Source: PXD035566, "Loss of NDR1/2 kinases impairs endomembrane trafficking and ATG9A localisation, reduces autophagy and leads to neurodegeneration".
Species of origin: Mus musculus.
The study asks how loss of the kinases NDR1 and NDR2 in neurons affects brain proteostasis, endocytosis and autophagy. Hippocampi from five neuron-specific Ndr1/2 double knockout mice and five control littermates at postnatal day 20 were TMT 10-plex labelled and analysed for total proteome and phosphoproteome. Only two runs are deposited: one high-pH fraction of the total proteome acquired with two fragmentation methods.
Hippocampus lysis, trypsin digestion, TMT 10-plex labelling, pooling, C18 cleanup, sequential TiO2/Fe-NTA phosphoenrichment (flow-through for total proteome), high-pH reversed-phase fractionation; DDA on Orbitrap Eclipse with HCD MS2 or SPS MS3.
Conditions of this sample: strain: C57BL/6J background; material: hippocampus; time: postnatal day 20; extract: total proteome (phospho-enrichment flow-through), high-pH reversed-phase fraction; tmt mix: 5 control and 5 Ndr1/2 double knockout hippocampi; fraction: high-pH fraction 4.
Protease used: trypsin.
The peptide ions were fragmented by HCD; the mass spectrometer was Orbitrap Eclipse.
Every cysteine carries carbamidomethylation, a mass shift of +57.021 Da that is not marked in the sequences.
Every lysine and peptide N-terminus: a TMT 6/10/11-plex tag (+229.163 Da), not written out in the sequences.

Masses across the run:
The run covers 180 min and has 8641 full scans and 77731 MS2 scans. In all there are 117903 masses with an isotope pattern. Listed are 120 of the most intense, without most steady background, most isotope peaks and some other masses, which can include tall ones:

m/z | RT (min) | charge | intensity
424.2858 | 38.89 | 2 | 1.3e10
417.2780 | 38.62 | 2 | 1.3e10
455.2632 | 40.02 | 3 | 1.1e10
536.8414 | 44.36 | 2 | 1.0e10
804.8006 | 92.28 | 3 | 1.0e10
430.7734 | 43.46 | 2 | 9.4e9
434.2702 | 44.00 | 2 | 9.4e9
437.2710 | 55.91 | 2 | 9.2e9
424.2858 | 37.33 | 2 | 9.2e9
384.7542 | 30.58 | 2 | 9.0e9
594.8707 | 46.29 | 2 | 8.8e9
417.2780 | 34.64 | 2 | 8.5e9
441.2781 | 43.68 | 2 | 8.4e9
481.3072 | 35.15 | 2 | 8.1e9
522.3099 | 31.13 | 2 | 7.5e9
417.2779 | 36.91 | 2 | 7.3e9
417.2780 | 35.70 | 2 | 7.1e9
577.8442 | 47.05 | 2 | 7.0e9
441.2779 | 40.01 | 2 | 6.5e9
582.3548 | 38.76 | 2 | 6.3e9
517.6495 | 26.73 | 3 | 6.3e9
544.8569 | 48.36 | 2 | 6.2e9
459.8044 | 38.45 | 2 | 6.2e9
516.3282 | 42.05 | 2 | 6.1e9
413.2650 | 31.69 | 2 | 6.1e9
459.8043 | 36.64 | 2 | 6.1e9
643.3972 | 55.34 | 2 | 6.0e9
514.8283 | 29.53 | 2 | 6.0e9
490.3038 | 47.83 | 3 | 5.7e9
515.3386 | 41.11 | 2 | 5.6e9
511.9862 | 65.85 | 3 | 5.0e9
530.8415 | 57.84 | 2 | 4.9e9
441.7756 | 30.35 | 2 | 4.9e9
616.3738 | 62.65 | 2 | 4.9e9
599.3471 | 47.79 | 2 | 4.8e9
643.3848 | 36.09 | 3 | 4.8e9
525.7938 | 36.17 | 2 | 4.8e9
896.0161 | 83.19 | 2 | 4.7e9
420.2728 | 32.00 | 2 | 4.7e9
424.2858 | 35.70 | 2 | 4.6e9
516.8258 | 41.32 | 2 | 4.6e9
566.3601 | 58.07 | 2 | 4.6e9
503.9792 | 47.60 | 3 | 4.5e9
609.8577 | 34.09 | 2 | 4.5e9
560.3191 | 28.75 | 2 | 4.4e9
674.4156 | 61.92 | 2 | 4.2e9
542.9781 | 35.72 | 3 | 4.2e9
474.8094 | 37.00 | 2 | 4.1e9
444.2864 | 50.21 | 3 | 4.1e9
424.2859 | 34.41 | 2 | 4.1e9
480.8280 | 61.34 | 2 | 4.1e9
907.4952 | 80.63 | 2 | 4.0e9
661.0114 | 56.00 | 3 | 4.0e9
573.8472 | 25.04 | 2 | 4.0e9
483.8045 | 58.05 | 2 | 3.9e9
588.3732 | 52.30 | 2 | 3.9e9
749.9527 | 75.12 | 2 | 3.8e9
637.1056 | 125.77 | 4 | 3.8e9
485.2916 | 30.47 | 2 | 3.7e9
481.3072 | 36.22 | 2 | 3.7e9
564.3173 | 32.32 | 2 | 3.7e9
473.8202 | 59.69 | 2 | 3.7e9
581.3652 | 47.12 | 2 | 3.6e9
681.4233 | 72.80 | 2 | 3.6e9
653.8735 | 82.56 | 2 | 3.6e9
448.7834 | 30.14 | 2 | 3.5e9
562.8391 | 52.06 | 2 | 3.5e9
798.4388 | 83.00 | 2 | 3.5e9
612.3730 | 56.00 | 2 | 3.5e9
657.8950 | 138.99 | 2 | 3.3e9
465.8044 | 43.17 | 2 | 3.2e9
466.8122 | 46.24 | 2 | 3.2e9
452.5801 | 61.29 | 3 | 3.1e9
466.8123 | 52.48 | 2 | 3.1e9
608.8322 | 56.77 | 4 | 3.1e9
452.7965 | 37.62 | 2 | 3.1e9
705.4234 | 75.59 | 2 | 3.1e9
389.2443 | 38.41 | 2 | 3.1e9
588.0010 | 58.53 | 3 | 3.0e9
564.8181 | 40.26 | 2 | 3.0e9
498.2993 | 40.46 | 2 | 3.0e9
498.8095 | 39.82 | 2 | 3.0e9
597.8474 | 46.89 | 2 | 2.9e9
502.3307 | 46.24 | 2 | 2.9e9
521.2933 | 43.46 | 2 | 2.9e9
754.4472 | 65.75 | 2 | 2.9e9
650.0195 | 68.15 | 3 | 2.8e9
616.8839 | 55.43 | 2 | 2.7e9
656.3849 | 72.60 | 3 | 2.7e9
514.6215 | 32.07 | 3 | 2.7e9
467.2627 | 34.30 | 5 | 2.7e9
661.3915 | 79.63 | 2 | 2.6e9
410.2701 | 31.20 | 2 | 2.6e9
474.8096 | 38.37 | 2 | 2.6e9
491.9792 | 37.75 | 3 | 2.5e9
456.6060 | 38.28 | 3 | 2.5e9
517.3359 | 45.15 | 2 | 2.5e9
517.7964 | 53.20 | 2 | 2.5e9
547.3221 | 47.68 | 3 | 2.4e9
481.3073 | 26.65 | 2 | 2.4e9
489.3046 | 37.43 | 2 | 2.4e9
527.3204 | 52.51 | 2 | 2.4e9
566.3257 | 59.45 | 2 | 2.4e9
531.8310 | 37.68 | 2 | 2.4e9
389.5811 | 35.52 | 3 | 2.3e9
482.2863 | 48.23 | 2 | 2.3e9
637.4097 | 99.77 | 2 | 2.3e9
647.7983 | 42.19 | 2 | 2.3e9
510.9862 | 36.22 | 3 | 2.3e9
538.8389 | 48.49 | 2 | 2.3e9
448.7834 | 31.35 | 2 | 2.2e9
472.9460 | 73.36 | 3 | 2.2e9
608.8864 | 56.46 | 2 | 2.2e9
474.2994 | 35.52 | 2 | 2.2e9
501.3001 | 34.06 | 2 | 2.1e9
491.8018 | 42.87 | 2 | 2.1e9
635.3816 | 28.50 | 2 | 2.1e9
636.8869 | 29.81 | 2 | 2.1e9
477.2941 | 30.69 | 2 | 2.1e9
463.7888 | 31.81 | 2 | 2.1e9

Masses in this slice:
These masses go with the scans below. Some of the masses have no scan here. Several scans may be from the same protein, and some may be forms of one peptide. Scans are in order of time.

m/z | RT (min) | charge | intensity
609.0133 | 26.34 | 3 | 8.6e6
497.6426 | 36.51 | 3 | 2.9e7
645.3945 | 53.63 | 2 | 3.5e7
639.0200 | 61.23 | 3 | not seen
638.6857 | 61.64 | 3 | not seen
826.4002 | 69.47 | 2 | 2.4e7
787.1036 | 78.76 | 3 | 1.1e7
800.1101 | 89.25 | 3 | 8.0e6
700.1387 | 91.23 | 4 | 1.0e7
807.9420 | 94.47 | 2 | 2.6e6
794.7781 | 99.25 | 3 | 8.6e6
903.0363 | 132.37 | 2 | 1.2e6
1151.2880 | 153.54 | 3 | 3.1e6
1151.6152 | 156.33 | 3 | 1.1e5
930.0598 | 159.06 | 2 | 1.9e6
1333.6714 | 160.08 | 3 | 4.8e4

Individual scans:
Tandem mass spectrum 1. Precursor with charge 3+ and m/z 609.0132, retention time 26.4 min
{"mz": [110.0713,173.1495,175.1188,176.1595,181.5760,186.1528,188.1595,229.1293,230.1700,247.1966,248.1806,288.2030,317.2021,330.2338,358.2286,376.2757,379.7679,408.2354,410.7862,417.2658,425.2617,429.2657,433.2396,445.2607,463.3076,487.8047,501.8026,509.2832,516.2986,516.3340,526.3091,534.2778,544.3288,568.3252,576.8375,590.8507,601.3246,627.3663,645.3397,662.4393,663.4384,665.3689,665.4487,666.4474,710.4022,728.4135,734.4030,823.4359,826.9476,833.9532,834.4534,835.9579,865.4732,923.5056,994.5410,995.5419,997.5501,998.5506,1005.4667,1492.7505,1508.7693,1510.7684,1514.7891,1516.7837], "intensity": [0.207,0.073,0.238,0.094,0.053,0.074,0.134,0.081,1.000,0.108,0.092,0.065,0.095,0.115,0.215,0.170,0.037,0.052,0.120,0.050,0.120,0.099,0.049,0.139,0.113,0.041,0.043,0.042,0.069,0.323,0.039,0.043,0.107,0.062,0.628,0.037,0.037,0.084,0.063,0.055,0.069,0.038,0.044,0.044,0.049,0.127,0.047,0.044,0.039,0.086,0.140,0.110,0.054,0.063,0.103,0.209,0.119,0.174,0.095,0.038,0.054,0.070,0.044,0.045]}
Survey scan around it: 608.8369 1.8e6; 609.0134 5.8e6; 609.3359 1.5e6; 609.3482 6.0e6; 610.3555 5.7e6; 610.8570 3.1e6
Matched peaks: whole tag (230.1700), a1 (330.2338), b1 (358.2286), y1 (376.2757), y3++ (410.7862), b2 (429.2657), b3 (516.2986), y7++ (590.8507), b4 (645.3397), y10++ (734.4030), b8 (1005.4667)
Assignment: QASETGSDSKK 90%
From: Protocadherin 1 (Pcdh1, Q8CFX3)

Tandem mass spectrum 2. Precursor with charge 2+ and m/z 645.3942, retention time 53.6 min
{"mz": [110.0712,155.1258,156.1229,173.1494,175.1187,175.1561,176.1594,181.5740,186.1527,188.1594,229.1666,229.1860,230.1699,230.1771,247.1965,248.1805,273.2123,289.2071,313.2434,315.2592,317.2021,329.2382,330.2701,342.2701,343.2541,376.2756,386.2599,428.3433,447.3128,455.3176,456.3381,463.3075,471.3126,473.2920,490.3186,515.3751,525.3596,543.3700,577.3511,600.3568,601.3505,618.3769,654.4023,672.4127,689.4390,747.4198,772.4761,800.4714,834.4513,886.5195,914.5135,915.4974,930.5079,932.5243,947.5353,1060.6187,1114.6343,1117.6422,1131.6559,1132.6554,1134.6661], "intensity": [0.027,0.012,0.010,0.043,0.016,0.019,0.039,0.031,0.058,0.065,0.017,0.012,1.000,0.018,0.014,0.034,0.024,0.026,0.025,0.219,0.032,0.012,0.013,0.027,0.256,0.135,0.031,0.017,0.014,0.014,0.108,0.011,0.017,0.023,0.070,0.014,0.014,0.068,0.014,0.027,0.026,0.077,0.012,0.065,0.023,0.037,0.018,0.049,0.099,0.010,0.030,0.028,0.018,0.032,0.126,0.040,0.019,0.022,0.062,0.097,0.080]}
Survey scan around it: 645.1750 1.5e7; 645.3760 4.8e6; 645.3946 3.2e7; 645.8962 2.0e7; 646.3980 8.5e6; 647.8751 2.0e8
Matched peaks: whole tag (230.1699), a1 (315.2592), b1 (343.2541), y1 (376.2756), a2 (428.3433), b2 (456.3381), y2-NH3 (473.2920), y2 (490.3186), a3 (515.3751), b3-H2O (525.3596), b3 (543.3700), y3-NH3 (601.3505), y3 (618.3769), b4-H2O (654.4023), b4 (672.4127), y4 (747.4198), a5 (772.4761), b5 (800.4714), y5 (834.4513), a6 (886.5195), b6 (914.5135), y6-NH3 (930.5079), y6 (947.5353)
Assignment: ILSEQNK 99%
From: Kinectin (Ktn1, Q61595)

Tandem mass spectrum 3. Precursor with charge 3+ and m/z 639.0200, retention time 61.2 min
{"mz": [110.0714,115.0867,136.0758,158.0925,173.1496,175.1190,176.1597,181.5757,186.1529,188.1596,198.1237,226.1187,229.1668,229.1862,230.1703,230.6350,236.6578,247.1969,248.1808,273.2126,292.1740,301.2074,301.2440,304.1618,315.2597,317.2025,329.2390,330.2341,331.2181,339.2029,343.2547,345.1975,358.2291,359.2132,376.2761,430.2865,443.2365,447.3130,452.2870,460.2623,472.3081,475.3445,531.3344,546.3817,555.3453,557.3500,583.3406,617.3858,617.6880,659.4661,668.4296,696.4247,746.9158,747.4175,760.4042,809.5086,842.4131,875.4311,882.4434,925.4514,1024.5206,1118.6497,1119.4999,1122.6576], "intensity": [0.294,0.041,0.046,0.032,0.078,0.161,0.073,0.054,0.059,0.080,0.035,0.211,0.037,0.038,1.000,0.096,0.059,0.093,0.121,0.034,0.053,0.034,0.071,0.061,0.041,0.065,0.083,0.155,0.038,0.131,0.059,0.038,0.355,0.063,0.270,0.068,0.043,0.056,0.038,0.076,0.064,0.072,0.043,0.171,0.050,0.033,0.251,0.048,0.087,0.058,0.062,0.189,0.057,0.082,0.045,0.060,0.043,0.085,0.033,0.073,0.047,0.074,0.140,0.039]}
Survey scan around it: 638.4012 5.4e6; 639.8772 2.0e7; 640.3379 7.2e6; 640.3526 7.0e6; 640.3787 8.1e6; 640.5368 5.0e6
Matched peaks: y1-NH3 (158.0925), y1 (175.1190), whole tag (230.1703), y3++ (230.6350), y2 (304.1618), a1 (330.2341), int. PQL (339.2029), b1 (358.2291), y3-NH3 (443.2365), int. PQLI (452.2870), y3 (460.2623), a3 (555.3453), b3 (583.3406), a4 (668.4296), b4 (696.4247), b5 (809.5086), y7-NH3 (842.4131)
Assignment: QPQLIVM[Oxidation]GNLDRER picked at isotope +1 99%
From: Protocadherin 1 (Pcdh1, Q8CFX3)

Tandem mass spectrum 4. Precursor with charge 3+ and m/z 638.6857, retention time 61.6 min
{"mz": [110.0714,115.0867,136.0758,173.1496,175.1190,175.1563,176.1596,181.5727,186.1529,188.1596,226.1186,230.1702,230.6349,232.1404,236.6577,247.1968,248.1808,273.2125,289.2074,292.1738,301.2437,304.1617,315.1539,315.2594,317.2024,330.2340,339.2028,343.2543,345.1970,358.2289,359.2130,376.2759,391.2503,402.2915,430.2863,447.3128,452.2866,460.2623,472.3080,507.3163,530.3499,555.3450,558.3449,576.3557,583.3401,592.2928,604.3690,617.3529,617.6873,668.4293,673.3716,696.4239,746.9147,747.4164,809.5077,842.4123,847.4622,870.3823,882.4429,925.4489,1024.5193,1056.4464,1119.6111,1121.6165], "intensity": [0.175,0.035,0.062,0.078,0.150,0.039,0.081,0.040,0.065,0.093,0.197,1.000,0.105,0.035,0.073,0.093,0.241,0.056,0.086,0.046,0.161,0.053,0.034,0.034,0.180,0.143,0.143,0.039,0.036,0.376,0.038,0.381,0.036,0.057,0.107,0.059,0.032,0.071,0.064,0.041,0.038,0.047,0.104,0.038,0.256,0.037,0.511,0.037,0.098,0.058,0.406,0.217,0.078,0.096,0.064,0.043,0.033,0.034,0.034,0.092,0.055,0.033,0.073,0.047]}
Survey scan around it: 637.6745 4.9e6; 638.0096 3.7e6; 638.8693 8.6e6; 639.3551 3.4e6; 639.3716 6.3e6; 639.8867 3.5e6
Matched peaks: y1 (175.1190), whole tag (230.1702), y3++ (230.6349), y2 (304.1617), a1 (330.2340), int. PQL (339.2028), b1 (358.2289), int. PQLI (452.2866), y3 (460.2623), a3 (555.3450), b3 (583.3401), precursor-CH4SO+++ (617.3529), a4 (668.4293), b4 (696.4239), b5 (809.5077), y7-NH3 (842.4123)
Assignment: QPQLIVM[Oxidation]GNLDRER 99%
From: Protocadherin 1 (Pcdh1, Q8CFX3)

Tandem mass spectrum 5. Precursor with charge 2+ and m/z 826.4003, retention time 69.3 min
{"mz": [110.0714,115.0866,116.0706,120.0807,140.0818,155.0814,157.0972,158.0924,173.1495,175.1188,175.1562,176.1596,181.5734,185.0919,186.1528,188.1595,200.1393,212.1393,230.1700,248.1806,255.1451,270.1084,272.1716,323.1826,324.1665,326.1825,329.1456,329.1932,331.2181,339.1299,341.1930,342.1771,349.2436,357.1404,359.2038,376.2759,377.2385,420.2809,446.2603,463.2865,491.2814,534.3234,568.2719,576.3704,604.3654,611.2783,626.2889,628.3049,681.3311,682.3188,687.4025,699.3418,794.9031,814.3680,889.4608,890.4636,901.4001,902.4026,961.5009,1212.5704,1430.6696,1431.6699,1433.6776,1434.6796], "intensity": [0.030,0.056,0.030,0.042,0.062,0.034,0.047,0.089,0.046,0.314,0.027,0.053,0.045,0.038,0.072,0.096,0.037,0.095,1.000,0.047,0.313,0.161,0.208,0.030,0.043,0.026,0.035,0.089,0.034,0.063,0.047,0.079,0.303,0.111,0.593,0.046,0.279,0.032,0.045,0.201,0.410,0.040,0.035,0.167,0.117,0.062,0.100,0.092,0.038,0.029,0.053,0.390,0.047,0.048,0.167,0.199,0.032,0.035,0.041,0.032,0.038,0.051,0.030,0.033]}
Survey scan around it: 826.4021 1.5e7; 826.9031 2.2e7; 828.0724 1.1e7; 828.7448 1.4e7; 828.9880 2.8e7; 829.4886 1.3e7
Matched peaks: Imm-F (120.0807), int. PG (155.0814), int. SP-CO (157.0972), y1-NH3 (158.0924), y1 (175.1188), int. SP (185.0919), whole tag (230.1700), y2-NH3 (255.1451), int. PGD (270.1084), y2 (272.1716), y3-H2O (341.1930), y3-NH3 (342.1771), a1 (349.2436), int. PGDS (357.1404), y3 (359.2038), b1 (377.2385), a2 (463.2865), b2 (491.2814), a3 (576.3704), b3 (604.3654), y6-NH3 (611.2783), y6 (628.3049), y7-H2O (681.3311), y7-NH3 (682.3188), b4-CH4SO (687.4025), y7 (699.3418), y8 (814.3680), b6-CH4SO (889.4608), y9 (901.4001), y9 isotope (902.4026)
Assignment: FNLM[Oxidation]SDAPGDSPR 99%
From: Protocadherin 1 (Pcdh1, Q8CFX3)

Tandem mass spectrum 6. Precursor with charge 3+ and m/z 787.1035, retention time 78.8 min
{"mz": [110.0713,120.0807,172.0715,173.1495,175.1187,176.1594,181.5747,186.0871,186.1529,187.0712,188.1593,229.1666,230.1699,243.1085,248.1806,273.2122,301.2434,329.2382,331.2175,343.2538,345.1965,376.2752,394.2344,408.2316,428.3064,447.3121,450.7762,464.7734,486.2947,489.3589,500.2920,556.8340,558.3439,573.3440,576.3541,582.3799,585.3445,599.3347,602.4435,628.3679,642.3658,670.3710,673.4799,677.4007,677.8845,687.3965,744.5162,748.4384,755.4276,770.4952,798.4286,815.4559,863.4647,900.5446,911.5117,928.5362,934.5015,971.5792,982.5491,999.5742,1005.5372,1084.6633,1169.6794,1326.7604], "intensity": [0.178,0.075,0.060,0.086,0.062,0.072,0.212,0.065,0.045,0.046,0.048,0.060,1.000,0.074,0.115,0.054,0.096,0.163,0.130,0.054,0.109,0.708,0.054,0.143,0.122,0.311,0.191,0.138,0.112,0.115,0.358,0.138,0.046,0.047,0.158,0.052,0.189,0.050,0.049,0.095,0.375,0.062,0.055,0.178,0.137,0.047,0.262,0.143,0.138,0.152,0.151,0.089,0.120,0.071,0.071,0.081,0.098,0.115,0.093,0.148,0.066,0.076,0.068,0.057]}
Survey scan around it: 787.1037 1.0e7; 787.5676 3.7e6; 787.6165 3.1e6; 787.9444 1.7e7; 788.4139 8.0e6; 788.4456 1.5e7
Matched peaks: int. GN (172.0715), int. NA (186.0871), int. AD (187.0712), whole tag (230.1699), int. GNA (243.1085), b1 (331.2175), y1 (376.2752), b5++ (408.2316), y2 (447.3121), b6++ (464.7734), b7++ (500.2920), b8++ (556.8340), y3-H2O (558.3439), y3 (576.3541), b9++ (585.3445), b3-NH3 (599.3347), b10++ (642.3658), b4-NH3 (670.3710), y4 (677.4007), b11++ (677.8845), b4 (687.3965), y5 (748.4384), b5-NH3 (798.4286), b5 (815.4559), y6 (863.4647), a6 (900.5446), b6-NH3 (911.5117), b6 (928.5362), y7 (934.5015), a7 (971.5792), b7-NH3 (982.5491), b7 (999.5742), y8 (1005.5372), b9 (1169.6794)
Assignment: TREAQLALGNAAADATEAK 99%
From: Laminin subunit gamma-1 (Lamc1, P02468)

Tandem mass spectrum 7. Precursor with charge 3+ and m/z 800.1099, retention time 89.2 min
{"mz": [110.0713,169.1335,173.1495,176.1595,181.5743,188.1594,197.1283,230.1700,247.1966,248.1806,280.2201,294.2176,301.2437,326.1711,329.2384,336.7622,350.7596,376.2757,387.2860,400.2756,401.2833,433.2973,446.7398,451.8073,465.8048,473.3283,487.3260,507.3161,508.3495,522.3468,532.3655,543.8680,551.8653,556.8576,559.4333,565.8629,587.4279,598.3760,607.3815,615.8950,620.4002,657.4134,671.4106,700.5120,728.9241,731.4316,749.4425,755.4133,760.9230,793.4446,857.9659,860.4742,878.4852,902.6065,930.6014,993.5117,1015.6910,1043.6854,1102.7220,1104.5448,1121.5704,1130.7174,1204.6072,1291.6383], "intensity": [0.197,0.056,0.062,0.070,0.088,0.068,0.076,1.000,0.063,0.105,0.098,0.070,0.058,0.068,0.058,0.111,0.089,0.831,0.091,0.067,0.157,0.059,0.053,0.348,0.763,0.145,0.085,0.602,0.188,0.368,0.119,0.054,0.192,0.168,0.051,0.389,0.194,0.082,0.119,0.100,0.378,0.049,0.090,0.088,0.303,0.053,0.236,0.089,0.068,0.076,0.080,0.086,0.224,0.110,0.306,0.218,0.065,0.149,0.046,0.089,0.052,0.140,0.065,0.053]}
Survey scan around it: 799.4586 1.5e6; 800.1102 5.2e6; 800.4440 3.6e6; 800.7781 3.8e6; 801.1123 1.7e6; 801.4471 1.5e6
Matched peaks: whole tag (230.1700), b1++ (294.2176), b2++ (350.7596), y1 (376.2757), b3++ (401.2833), b4++ (465.8048), y2 (507.3161), b5++ (522.3468), b6-H2O++ (556.8576), a1 (559.4333), b6++ (565.8629), b1 (587.4279), y3 (620.4002), b2 (700.5120), y4-H2O (731.4316), y4 (749.4425), b9++ (760.9230), y5-H2O (860.4742), y5 (878.4852), a4 (902.6065), b4 (930.6014), y6 (993.5117), a5 (1015.6910), b5 (1043.6854), a6 (1102.7220), y7-NH3 (1104.5448), y7 (1121.5704), b6 (1130.7174), y8-CH4SO (1204.6072), y9-CH4SO (1291.6383)
Assignment: KLTELSM[Oxidation]QDEELMK 99%
From: Mitochondrial import inner membrane translocase subunit Tim10 (Timm10, P62073)

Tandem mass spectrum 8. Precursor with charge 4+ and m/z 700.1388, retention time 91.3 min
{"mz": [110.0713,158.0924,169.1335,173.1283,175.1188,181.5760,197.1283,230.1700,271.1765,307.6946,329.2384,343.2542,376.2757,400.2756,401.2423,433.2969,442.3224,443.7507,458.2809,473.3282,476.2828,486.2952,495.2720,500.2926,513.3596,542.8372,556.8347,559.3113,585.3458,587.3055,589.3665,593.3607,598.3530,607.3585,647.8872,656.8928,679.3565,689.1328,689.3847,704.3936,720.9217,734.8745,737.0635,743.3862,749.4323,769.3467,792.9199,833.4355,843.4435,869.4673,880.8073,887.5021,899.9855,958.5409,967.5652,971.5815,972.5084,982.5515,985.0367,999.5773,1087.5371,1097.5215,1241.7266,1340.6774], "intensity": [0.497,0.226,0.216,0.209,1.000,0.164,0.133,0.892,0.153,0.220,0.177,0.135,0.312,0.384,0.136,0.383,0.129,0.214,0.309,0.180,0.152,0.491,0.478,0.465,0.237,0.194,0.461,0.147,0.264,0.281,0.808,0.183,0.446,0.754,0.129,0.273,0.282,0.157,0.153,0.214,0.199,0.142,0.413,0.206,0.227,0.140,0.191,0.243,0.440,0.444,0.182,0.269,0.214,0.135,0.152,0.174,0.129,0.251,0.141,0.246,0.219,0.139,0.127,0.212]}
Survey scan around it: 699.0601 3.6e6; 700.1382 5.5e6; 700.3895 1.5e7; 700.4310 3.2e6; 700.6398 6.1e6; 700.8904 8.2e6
Matched peaks: y1-NH3 (158.0924), int. PV-CO (169.1335), y1 (175.1188), int. PV (197.1283), whole tag (230.1700), y2-NH3 (271.1765), b3++ (307.6946), b1 (343.2542), b6++ (443.7507), b2 (458.2809), y4 (476.2828), y8++ (495.2720), b7++ (500.2926), b8++ (556.8347), y5 (589.3665), b9-H2O++ (598.3530), b9++ (607.3585), b10-H2O++ (647.8872), b10++ (656.8928), y12++ (679.3565), y6 (704.3936), b11++ (720.9217), y13-NH3++ (734.8745), b18+++ (737.0635), y13++ (743.3862), b12++ (749.4323), y14++ (792.9199), y7 (833.4355), y15++ (843.4435), b6-NH3 (869.4673), y16++ (899.9855), a7 (971.5815), y8-NH3 (972.5084), b7-NH3 (982.5515), y18++ (985.0367), b7 (999.5773), y9-NH3 (1087.5371), y12-NH3 (1340.6774)
Assignment: LDRNTGLITVQGPVDREDLSTLR 99%
From: Protocadherin 1 (Pcdh1, Q8CFX3)

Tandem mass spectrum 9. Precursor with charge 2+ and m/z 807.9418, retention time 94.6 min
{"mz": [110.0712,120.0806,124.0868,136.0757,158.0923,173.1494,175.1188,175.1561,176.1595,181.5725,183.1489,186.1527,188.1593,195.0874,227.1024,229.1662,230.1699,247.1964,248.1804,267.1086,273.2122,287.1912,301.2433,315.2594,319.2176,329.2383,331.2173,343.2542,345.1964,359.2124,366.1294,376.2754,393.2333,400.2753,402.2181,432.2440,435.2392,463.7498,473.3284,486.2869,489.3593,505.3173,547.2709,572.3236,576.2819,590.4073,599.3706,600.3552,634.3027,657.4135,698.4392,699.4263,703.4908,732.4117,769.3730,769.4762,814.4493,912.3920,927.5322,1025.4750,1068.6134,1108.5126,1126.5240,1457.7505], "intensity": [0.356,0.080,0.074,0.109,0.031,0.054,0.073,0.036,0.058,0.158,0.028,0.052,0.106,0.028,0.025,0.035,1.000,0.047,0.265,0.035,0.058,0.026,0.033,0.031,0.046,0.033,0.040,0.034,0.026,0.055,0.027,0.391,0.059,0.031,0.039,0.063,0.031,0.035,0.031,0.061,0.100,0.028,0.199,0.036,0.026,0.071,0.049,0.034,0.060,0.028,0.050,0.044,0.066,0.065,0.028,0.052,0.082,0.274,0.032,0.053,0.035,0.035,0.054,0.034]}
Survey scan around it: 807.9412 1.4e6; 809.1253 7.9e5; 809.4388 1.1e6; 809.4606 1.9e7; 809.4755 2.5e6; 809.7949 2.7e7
Matched peaks: Imm-Y (136.0757), whole tag (230.1699), int. DSY (366.1294), y1 (376.2754), b1 (432.2440), y2 (489.3593), b2 (547.2709), y3 (590.4073), b3 (634.3027), y4 (703.4908), b5 (912.3920), b6 (1025.4750), y7 (1068.6134), b7-H2O (1108.5126), b7 (1126.5240)
Assignment: W[Oxidation]DSYDLTIK 90%
From: Protocadherin 1 (Pcdh1, Q8CFX3)

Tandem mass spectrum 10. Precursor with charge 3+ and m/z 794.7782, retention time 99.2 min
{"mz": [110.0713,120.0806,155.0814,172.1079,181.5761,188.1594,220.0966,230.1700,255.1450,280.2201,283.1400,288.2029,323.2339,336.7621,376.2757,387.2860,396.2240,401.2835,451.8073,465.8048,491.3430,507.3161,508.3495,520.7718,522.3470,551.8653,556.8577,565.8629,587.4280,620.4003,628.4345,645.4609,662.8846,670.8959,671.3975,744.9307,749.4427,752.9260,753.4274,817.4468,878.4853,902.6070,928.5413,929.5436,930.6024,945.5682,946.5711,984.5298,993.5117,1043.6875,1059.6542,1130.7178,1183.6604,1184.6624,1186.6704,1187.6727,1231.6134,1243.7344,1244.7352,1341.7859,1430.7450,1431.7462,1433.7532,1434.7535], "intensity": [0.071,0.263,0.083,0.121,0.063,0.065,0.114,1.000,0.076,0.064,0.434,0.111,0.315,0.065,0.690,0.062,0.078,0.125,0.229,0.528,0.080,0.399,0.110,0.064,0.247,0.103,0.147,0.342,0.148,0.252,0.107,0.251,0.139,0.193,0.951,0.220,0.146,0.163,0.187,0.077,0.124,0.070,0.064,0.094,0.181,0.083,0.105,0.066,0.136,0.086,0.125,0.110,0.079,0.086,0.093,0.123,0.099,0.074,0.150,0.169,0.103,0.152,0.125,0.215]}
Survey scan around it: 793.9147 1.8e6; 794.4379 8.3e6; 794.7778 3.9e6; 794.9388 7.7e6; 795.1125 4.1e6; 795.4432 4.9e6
Against scan 7, this peptide measures about 16.00 Da lighter. Recurring here: that scan's b6, b6++, y1, y2, y3, y4, y5 and y6. Moved by the same mass, divided by the ion's charge: scan 7's b9++ to 752.9260.
Matched peaks: whole tag (230.1700), y1 (376.2757), b3++ (401.2835), b4++ (465.8048), y2 (507.3161), b5++ (522.3470), b6-H2O++ (556.8577), b6++ (565.8629), b1 (587.4280), y3 (620.4003), y4 (749.4427), b9++ (752.9260), b9++ isotope (753.4274), b10++ (817.4468), y5 (878.4853), a4 (902.6070), b4 (930.6024), y6 (993.5117), b5 (1043.6875), b6 (1130.7178), b7-NH3 (1244.7352)
Assignment: KLTELSMQDEELMK 99%
From: Mitochondrial import inner membrane translocase subunit Tim10 (Timm10, P62073)

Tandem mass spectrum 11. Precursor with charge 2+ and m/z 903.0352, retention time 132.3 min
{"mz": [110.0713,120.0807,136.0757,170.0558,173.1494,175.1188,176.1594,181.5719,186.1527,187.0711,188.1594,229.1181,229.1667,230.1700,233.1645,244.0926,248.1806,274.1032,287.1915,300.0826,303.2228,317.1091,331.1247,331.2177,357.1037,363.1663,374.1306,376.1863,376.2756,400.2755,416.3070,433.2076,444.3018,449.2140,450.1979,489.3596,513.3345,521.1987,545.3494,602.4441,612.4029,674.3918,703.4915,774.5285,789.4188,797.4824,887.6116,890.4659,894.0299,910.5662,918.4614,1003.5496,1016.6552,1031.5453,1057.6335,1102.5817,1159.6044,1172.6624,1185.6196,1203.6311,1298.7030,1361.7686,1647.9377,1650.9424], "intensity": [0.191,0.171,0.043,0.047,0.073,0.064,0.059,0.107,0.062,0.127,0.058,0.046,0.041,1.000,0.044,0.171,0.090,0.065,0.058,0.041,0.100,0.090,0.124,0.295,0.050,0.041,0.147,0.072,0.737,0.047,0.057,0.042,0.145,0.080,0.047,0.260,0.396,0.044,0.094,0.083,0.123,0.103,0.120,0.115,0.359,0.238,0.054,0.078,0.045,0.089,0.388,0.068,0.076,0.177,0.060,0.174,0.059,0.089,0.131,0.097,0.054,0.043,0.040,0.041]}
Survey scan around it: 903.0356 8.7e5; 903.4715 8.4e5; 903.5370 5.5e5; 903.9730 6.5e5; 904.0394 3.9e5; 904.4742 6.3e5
Matched peaks: whole tag (230.1700), a1 (303.2228), b1 (331.2177), y1 (376.2756), a2 (416.3070), b2 (444.3018), y2 (489.3596), b3 (545.3494), y3 (602.4441), b4 (674.3918), y4 (703.4915), y5 (774.5285), b5 (789.4188), y6 (887.6116), a6 (890.4659), precursor-H2O++ (894.0299), b6 (918.4614), a7 (1003.5496), y7 (1016.6552), b7 (1031.5453), b8 (1102.5817), b9-H2O (1185.6196), b9 (1203.6311), b10-H2O (1298.7030), y10 (1361.7686)
Assignment: TLTEDEIATILK 99%
From: Serine/threonine-protein kinase 3 (Stk3, Q9JI10)

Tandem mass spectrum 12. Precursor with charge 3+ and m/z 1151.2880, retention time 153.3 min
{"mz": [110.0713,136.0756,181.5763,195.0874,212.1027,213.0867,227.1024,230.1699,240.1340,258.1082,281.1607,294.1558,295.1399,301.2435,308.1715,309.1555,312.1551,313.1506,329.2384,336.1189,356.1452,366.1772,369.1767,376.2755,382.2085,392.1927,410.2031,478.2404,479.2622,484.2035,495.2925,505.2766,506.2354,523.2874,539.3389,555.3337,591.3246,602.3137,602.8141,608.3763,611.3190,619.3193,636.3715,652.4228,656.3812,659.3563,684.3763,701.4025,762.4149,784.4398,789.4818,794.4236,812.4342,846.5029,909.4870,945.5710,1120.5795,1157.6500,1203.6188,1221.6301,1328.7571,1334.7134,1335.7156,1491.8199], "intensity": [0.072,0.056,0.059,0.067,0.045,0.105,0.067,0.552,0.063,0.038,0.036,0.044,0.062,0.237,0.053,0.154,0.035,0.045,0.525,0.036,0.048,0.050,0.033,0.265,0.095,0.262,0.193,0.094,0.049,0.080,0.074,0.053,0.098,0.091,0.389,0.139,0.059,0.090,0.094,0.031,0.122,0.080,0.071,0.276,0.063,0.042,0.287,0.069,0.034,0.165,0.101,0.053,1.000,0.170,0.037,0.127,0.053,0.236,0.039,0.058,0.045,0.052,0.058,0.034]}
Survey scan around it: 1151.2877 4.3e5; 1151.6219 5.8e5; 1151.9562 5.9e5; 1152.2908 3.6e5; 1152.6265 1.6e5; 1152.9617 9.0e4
Matched peaks: Imm-H (110.0713), Imm-Y (136.0756), int. GH (195.0874), int. PN (212.1027), int. PD (213.0867), int. PE (227.1024), whole tag (230.1699), int. EQ (258.1082), int. VGH (294.1558), int. PNT-H2O (295.1399), a1 (301.2435), int. GHL (308.1715), int. PPN (309.1555), int. PDV (312.1551), int. PNT (313.1506), b1 (329.2384), int. DYG (336.1189), int. PEE (356.1452), int. PDVG (369.1767), y1 (376.2755), int. PPNT (410.2031), int. PEEQ (484.2035), int. PDVGH (506.2354), int. PPNTL (523.2874), y2 (539.3389), b3 (555.3337), int. PDVGHL (619.3193), int. PPNTLI (636.3715), y3 (652.4228), a4 (656.3812), b4 (684.3763), a5 (784.4398), y4 (789.4818), b5-H2O (794.4236), b5 (812.4342), y5 (846.5029), b6 (909.4870), y6 (945.5710), b8 (1120.5795), y8 (1157.6500), b9-H2O (1203.6188), b9 (1221.6301), b10 (1334.7134), b10 isotope (1335.7156)
Assignment: VPEEQPPNTLIGSLAADYGLPDVGHLYK 99%
From: Protocadherin 1 (Pcdh1, Q8CFX3)

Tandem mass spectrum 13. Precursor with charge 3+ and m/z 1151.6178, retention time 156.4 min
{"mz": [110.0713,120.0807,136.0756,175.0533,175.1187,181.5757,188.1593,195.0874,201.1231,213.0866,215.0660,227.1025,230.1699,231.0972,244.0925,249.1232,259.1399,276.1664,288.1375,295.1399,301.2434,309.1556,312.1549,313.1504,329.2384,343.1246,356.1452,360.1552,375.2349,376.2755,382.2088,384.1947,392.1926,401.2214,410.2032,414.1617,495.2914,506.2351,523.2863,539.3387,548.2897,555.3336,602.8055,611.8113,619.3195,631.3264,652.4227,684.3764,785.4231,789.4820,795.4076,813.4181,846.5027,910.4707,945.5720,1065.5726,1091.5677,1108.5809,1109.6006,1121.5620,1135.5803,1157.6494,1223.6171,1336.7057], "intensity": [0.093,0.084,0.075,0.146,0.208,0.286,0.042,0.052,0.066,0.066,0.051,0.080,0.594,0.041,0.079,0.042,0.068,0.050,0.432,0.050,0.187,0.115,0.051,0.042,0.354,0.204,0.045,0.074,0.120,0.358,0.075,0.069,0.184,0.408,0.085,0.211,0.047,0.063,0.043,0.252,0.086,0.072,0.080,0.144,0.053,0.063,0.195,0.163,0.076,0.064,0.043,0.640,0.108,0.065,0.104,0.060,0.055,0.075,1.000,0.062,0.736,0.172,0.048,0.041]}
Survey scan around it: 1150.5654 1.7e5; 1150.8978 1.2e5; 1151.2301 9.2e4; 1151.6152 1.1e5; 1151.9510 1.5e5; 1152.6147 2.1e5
Relative to scan 12, this peptide measures about 0.99 Da heavier. Recurring here: that scan's b4, y1, y2, y3, y4, y5, y6 and y8. Moved by the same mass: scan 12's b5 to 813.4181, b6 to 910.4707, b8 to 1121.5620.
Matched peaks: Imm-H (110.0713), Imm-Y (136.0756), whole tag (230.1699), int. PNT-H2O (295.1399), a1 (301.2434), int. PPN (309.1556), int. PDV (312.1549), int. PNT (313.1504), b1 (329.2384), int. PEE (356.1452), y1 (376.2755), int. PPNT (410.2032), int. PDVGH (506.2351), int. PPNTL (523.2863), y2 (539.3387), b3 (555.3336), int. PDVGHL (619.3195), y3 (652.4227), b4 (684.3764), a5 (785.4231), y4 (789.4820), b5-H2O (795.4076), b5 (813.4181), y5 (846.5027), b6 (910.4707), y6 (945.5720), b8 (1121.5620), y8 (1157.6494)
Assignment: VPEEQ[Deamidated]PPNTLIGSLAADYGLPDVGHLYK 90%
From: Protocadherin 1 (Pcdh1, Q8CFX3)

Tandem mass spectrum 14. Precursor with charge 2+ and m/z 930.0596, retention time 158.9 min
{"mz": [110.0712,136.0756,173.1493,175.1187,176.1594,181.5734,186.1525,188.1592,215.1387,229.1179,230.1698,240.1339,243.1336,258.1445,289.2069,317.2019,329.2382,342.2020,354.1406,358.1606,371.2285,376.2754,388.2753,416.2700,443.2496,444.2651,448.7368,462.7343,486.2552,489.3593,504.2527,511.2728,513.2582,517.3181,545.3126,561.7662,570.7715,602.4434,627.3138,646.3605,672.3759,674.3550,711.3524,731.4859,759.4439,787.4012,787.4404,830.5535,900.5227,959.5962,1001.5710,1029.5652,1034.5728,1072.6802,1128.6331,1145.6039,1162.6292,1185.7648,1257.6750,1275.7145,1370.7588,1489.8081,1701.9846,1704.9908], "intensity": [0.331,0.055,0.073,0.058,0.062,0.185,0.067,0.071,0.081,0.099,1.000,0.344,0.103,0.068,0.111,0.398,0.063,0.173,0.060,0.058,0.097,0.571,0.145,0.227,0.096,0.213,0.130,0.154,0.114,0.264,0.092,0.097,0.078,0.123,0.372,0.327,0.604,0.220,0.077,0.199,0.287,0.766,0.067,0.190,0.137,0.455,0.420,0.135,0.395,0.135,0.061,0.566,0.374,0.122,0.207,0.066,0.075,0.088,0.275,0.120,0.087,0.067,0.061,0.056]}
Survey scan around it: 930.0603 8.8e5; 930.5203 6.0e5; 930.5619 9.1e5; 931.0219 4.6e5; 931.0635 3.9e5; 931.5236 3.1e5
Matched peaks: int. EL-CO (215.1387), int. VE (229.1179), whole tag (230.1698), int. EL (243.1336), a1 (289.2069), b1 (317.2019), int. LEV (342.2020), int. VEE (358.1606), y1 (376.2754), a2 (388.2753), b2 (416.2700), y2 (489.3593), a3 (517.3181), b3 (545.3126), y3 (602.4434), a4 (646.3605), b4 (674.3550), y4 (731.4859), a5 (759.4439), b5 (787.4404), y5 (830.5535), b6 (900.5227), y6 (959.5962), a7 (1001.5710), b7 (1029.5652), y7 (1072.6802), b8 (1128.6331), y8 (1185.7648), b9 (1257.6750), b10 (1370.7588)
Assignment: SVEELLEVELLK 99%
From: Kinectin (Ktn1, Q61595)

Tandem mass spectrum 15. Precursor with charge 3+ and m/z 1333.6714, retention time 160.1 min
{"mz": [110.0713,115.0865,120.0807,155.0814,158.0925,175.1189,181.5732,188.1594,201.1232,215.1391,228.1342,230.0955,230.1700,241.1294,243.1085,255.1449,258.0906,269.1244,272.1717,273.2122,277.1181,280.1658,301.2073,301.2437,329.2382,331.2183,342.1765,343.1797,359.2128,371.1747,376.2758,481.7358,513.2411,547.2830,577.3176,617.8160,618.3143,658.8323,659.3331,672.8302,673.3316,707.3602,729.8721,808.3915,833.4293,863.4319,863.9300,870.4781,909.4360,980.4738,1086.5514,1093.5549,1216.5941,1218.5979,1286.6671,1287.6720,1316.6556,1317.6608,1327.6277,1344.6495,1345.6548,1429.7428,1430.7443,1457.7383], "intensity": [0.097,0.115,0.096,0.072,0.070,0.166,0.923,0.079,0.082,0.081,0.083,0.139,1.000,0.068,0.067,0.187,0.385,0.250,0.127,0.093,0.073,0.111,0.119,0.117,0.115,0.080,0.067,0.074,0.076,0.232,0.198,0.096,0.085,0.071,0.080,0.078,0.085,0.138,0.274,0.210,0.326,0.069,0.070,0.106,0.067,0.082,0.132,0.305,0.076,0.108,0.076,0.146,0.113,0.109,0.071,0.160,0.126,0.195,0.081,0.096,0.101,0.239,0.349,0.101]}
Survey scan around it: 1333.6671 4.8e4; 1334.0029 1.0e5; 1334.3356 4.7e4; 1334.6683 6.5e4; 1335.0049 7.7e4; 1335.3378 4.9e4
Matched peaks: Imm-F (120.0807), y1-NH3 (158.0925), y1 (175.1189), whole tag (230.1700), y2-NH3 (255.1449), int. PGN (269.1244), y2 (272.1717), a1 (331.2183), y3-NH3 (342.1765), b1 (359.2128), int. PCI (371.1747), y5-NH3 (513.2411), b9++ (672.8302), b9++ isotope (673.3316), b13++ (863.4319), b13++ isotope (863.9300), y8 (870.4781), y10 (1086.5514), b8 (1216.5941), y12 (1286.6671), a9 (1316.6556), a9 isotope (1317.6608), b9-NH3 (1327.6277), b9 (1344.6495), b9 isotope (1345.6548), a10 (1429.7428), a10 isotope (1430.7443), b10 (1457.7383)
Assignment: EGLRECQNQIPGNPCILEFEVSITDLVQNGSPR 90%
From: Protocadherin 1 (Pcdh1, Q8CFX3)

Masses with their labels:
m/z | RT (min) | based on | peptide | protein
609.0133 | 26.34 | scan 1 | QASETGSDSKK | Pcdh1
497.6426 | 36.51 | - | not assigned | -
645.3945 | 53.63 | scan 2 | ILSEQNK | Ktn1
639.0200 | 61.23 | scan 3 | QPQLIVM[Oxidation]GNLDRER picked at isotope +1 | Pcdh1
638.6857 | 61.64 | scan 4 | QPQLIVM[Oxidation]GNLDRER | Pcdh1
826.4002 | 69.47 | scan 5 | FNLM[Oxidation]SDAPGDSPR | Pcdh1
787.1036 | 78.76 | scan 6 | TREAQLALGNAAADATEAK | Lamc1
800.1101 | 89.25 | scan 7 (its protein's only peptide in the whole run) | KLTELSM[Oxidation]QDEELMK | Timm10 (rests on one peptide)
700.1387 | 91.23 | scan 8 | LDRNTGLITVQGPVDREDLSTLR | Pcdh1
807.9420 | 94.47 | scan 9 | W[Oxidation]DSYDLTIK | Pcdh1
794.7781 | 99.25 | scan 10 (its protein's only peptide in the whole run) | KLTELSMQDEELMK | Timm10 (rests on one peptide)
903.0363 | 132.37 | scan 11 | TLTEDEIATILK | Stk3
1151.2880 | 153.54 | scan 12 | VPEEQPPNTLIGSLAADYGLPDVGHLYK | Pcdh1
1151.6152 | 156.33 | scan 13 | VPEEQ[Deamidated]PPNTLIGSLAADYGLPDVGHLYK | Pcdh1
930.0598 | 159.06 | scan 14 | SVEELLEVELLK | Ktn1
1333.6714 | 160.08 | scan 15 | EGLRECQNQIPGNPCILEFEVSITDLVQNGSPR | Pcdh1

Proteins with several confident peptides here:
- Scans 1, 3, 4, 5, 8, 9, 12, 13 and 15: 7 peptides of Protocadherin 1 (Pcdh1, Q8CFX3). These scans cover residues 42-69, 96-128, 207-229, 310-332, 422-432 and 917-929 of its 1038 residues.
- Scans 2 and 14: 2 peptides of Kinectin (Ktn1, Q61595). These scans cover residues 705-711 and 815-826 of its 1327 residues.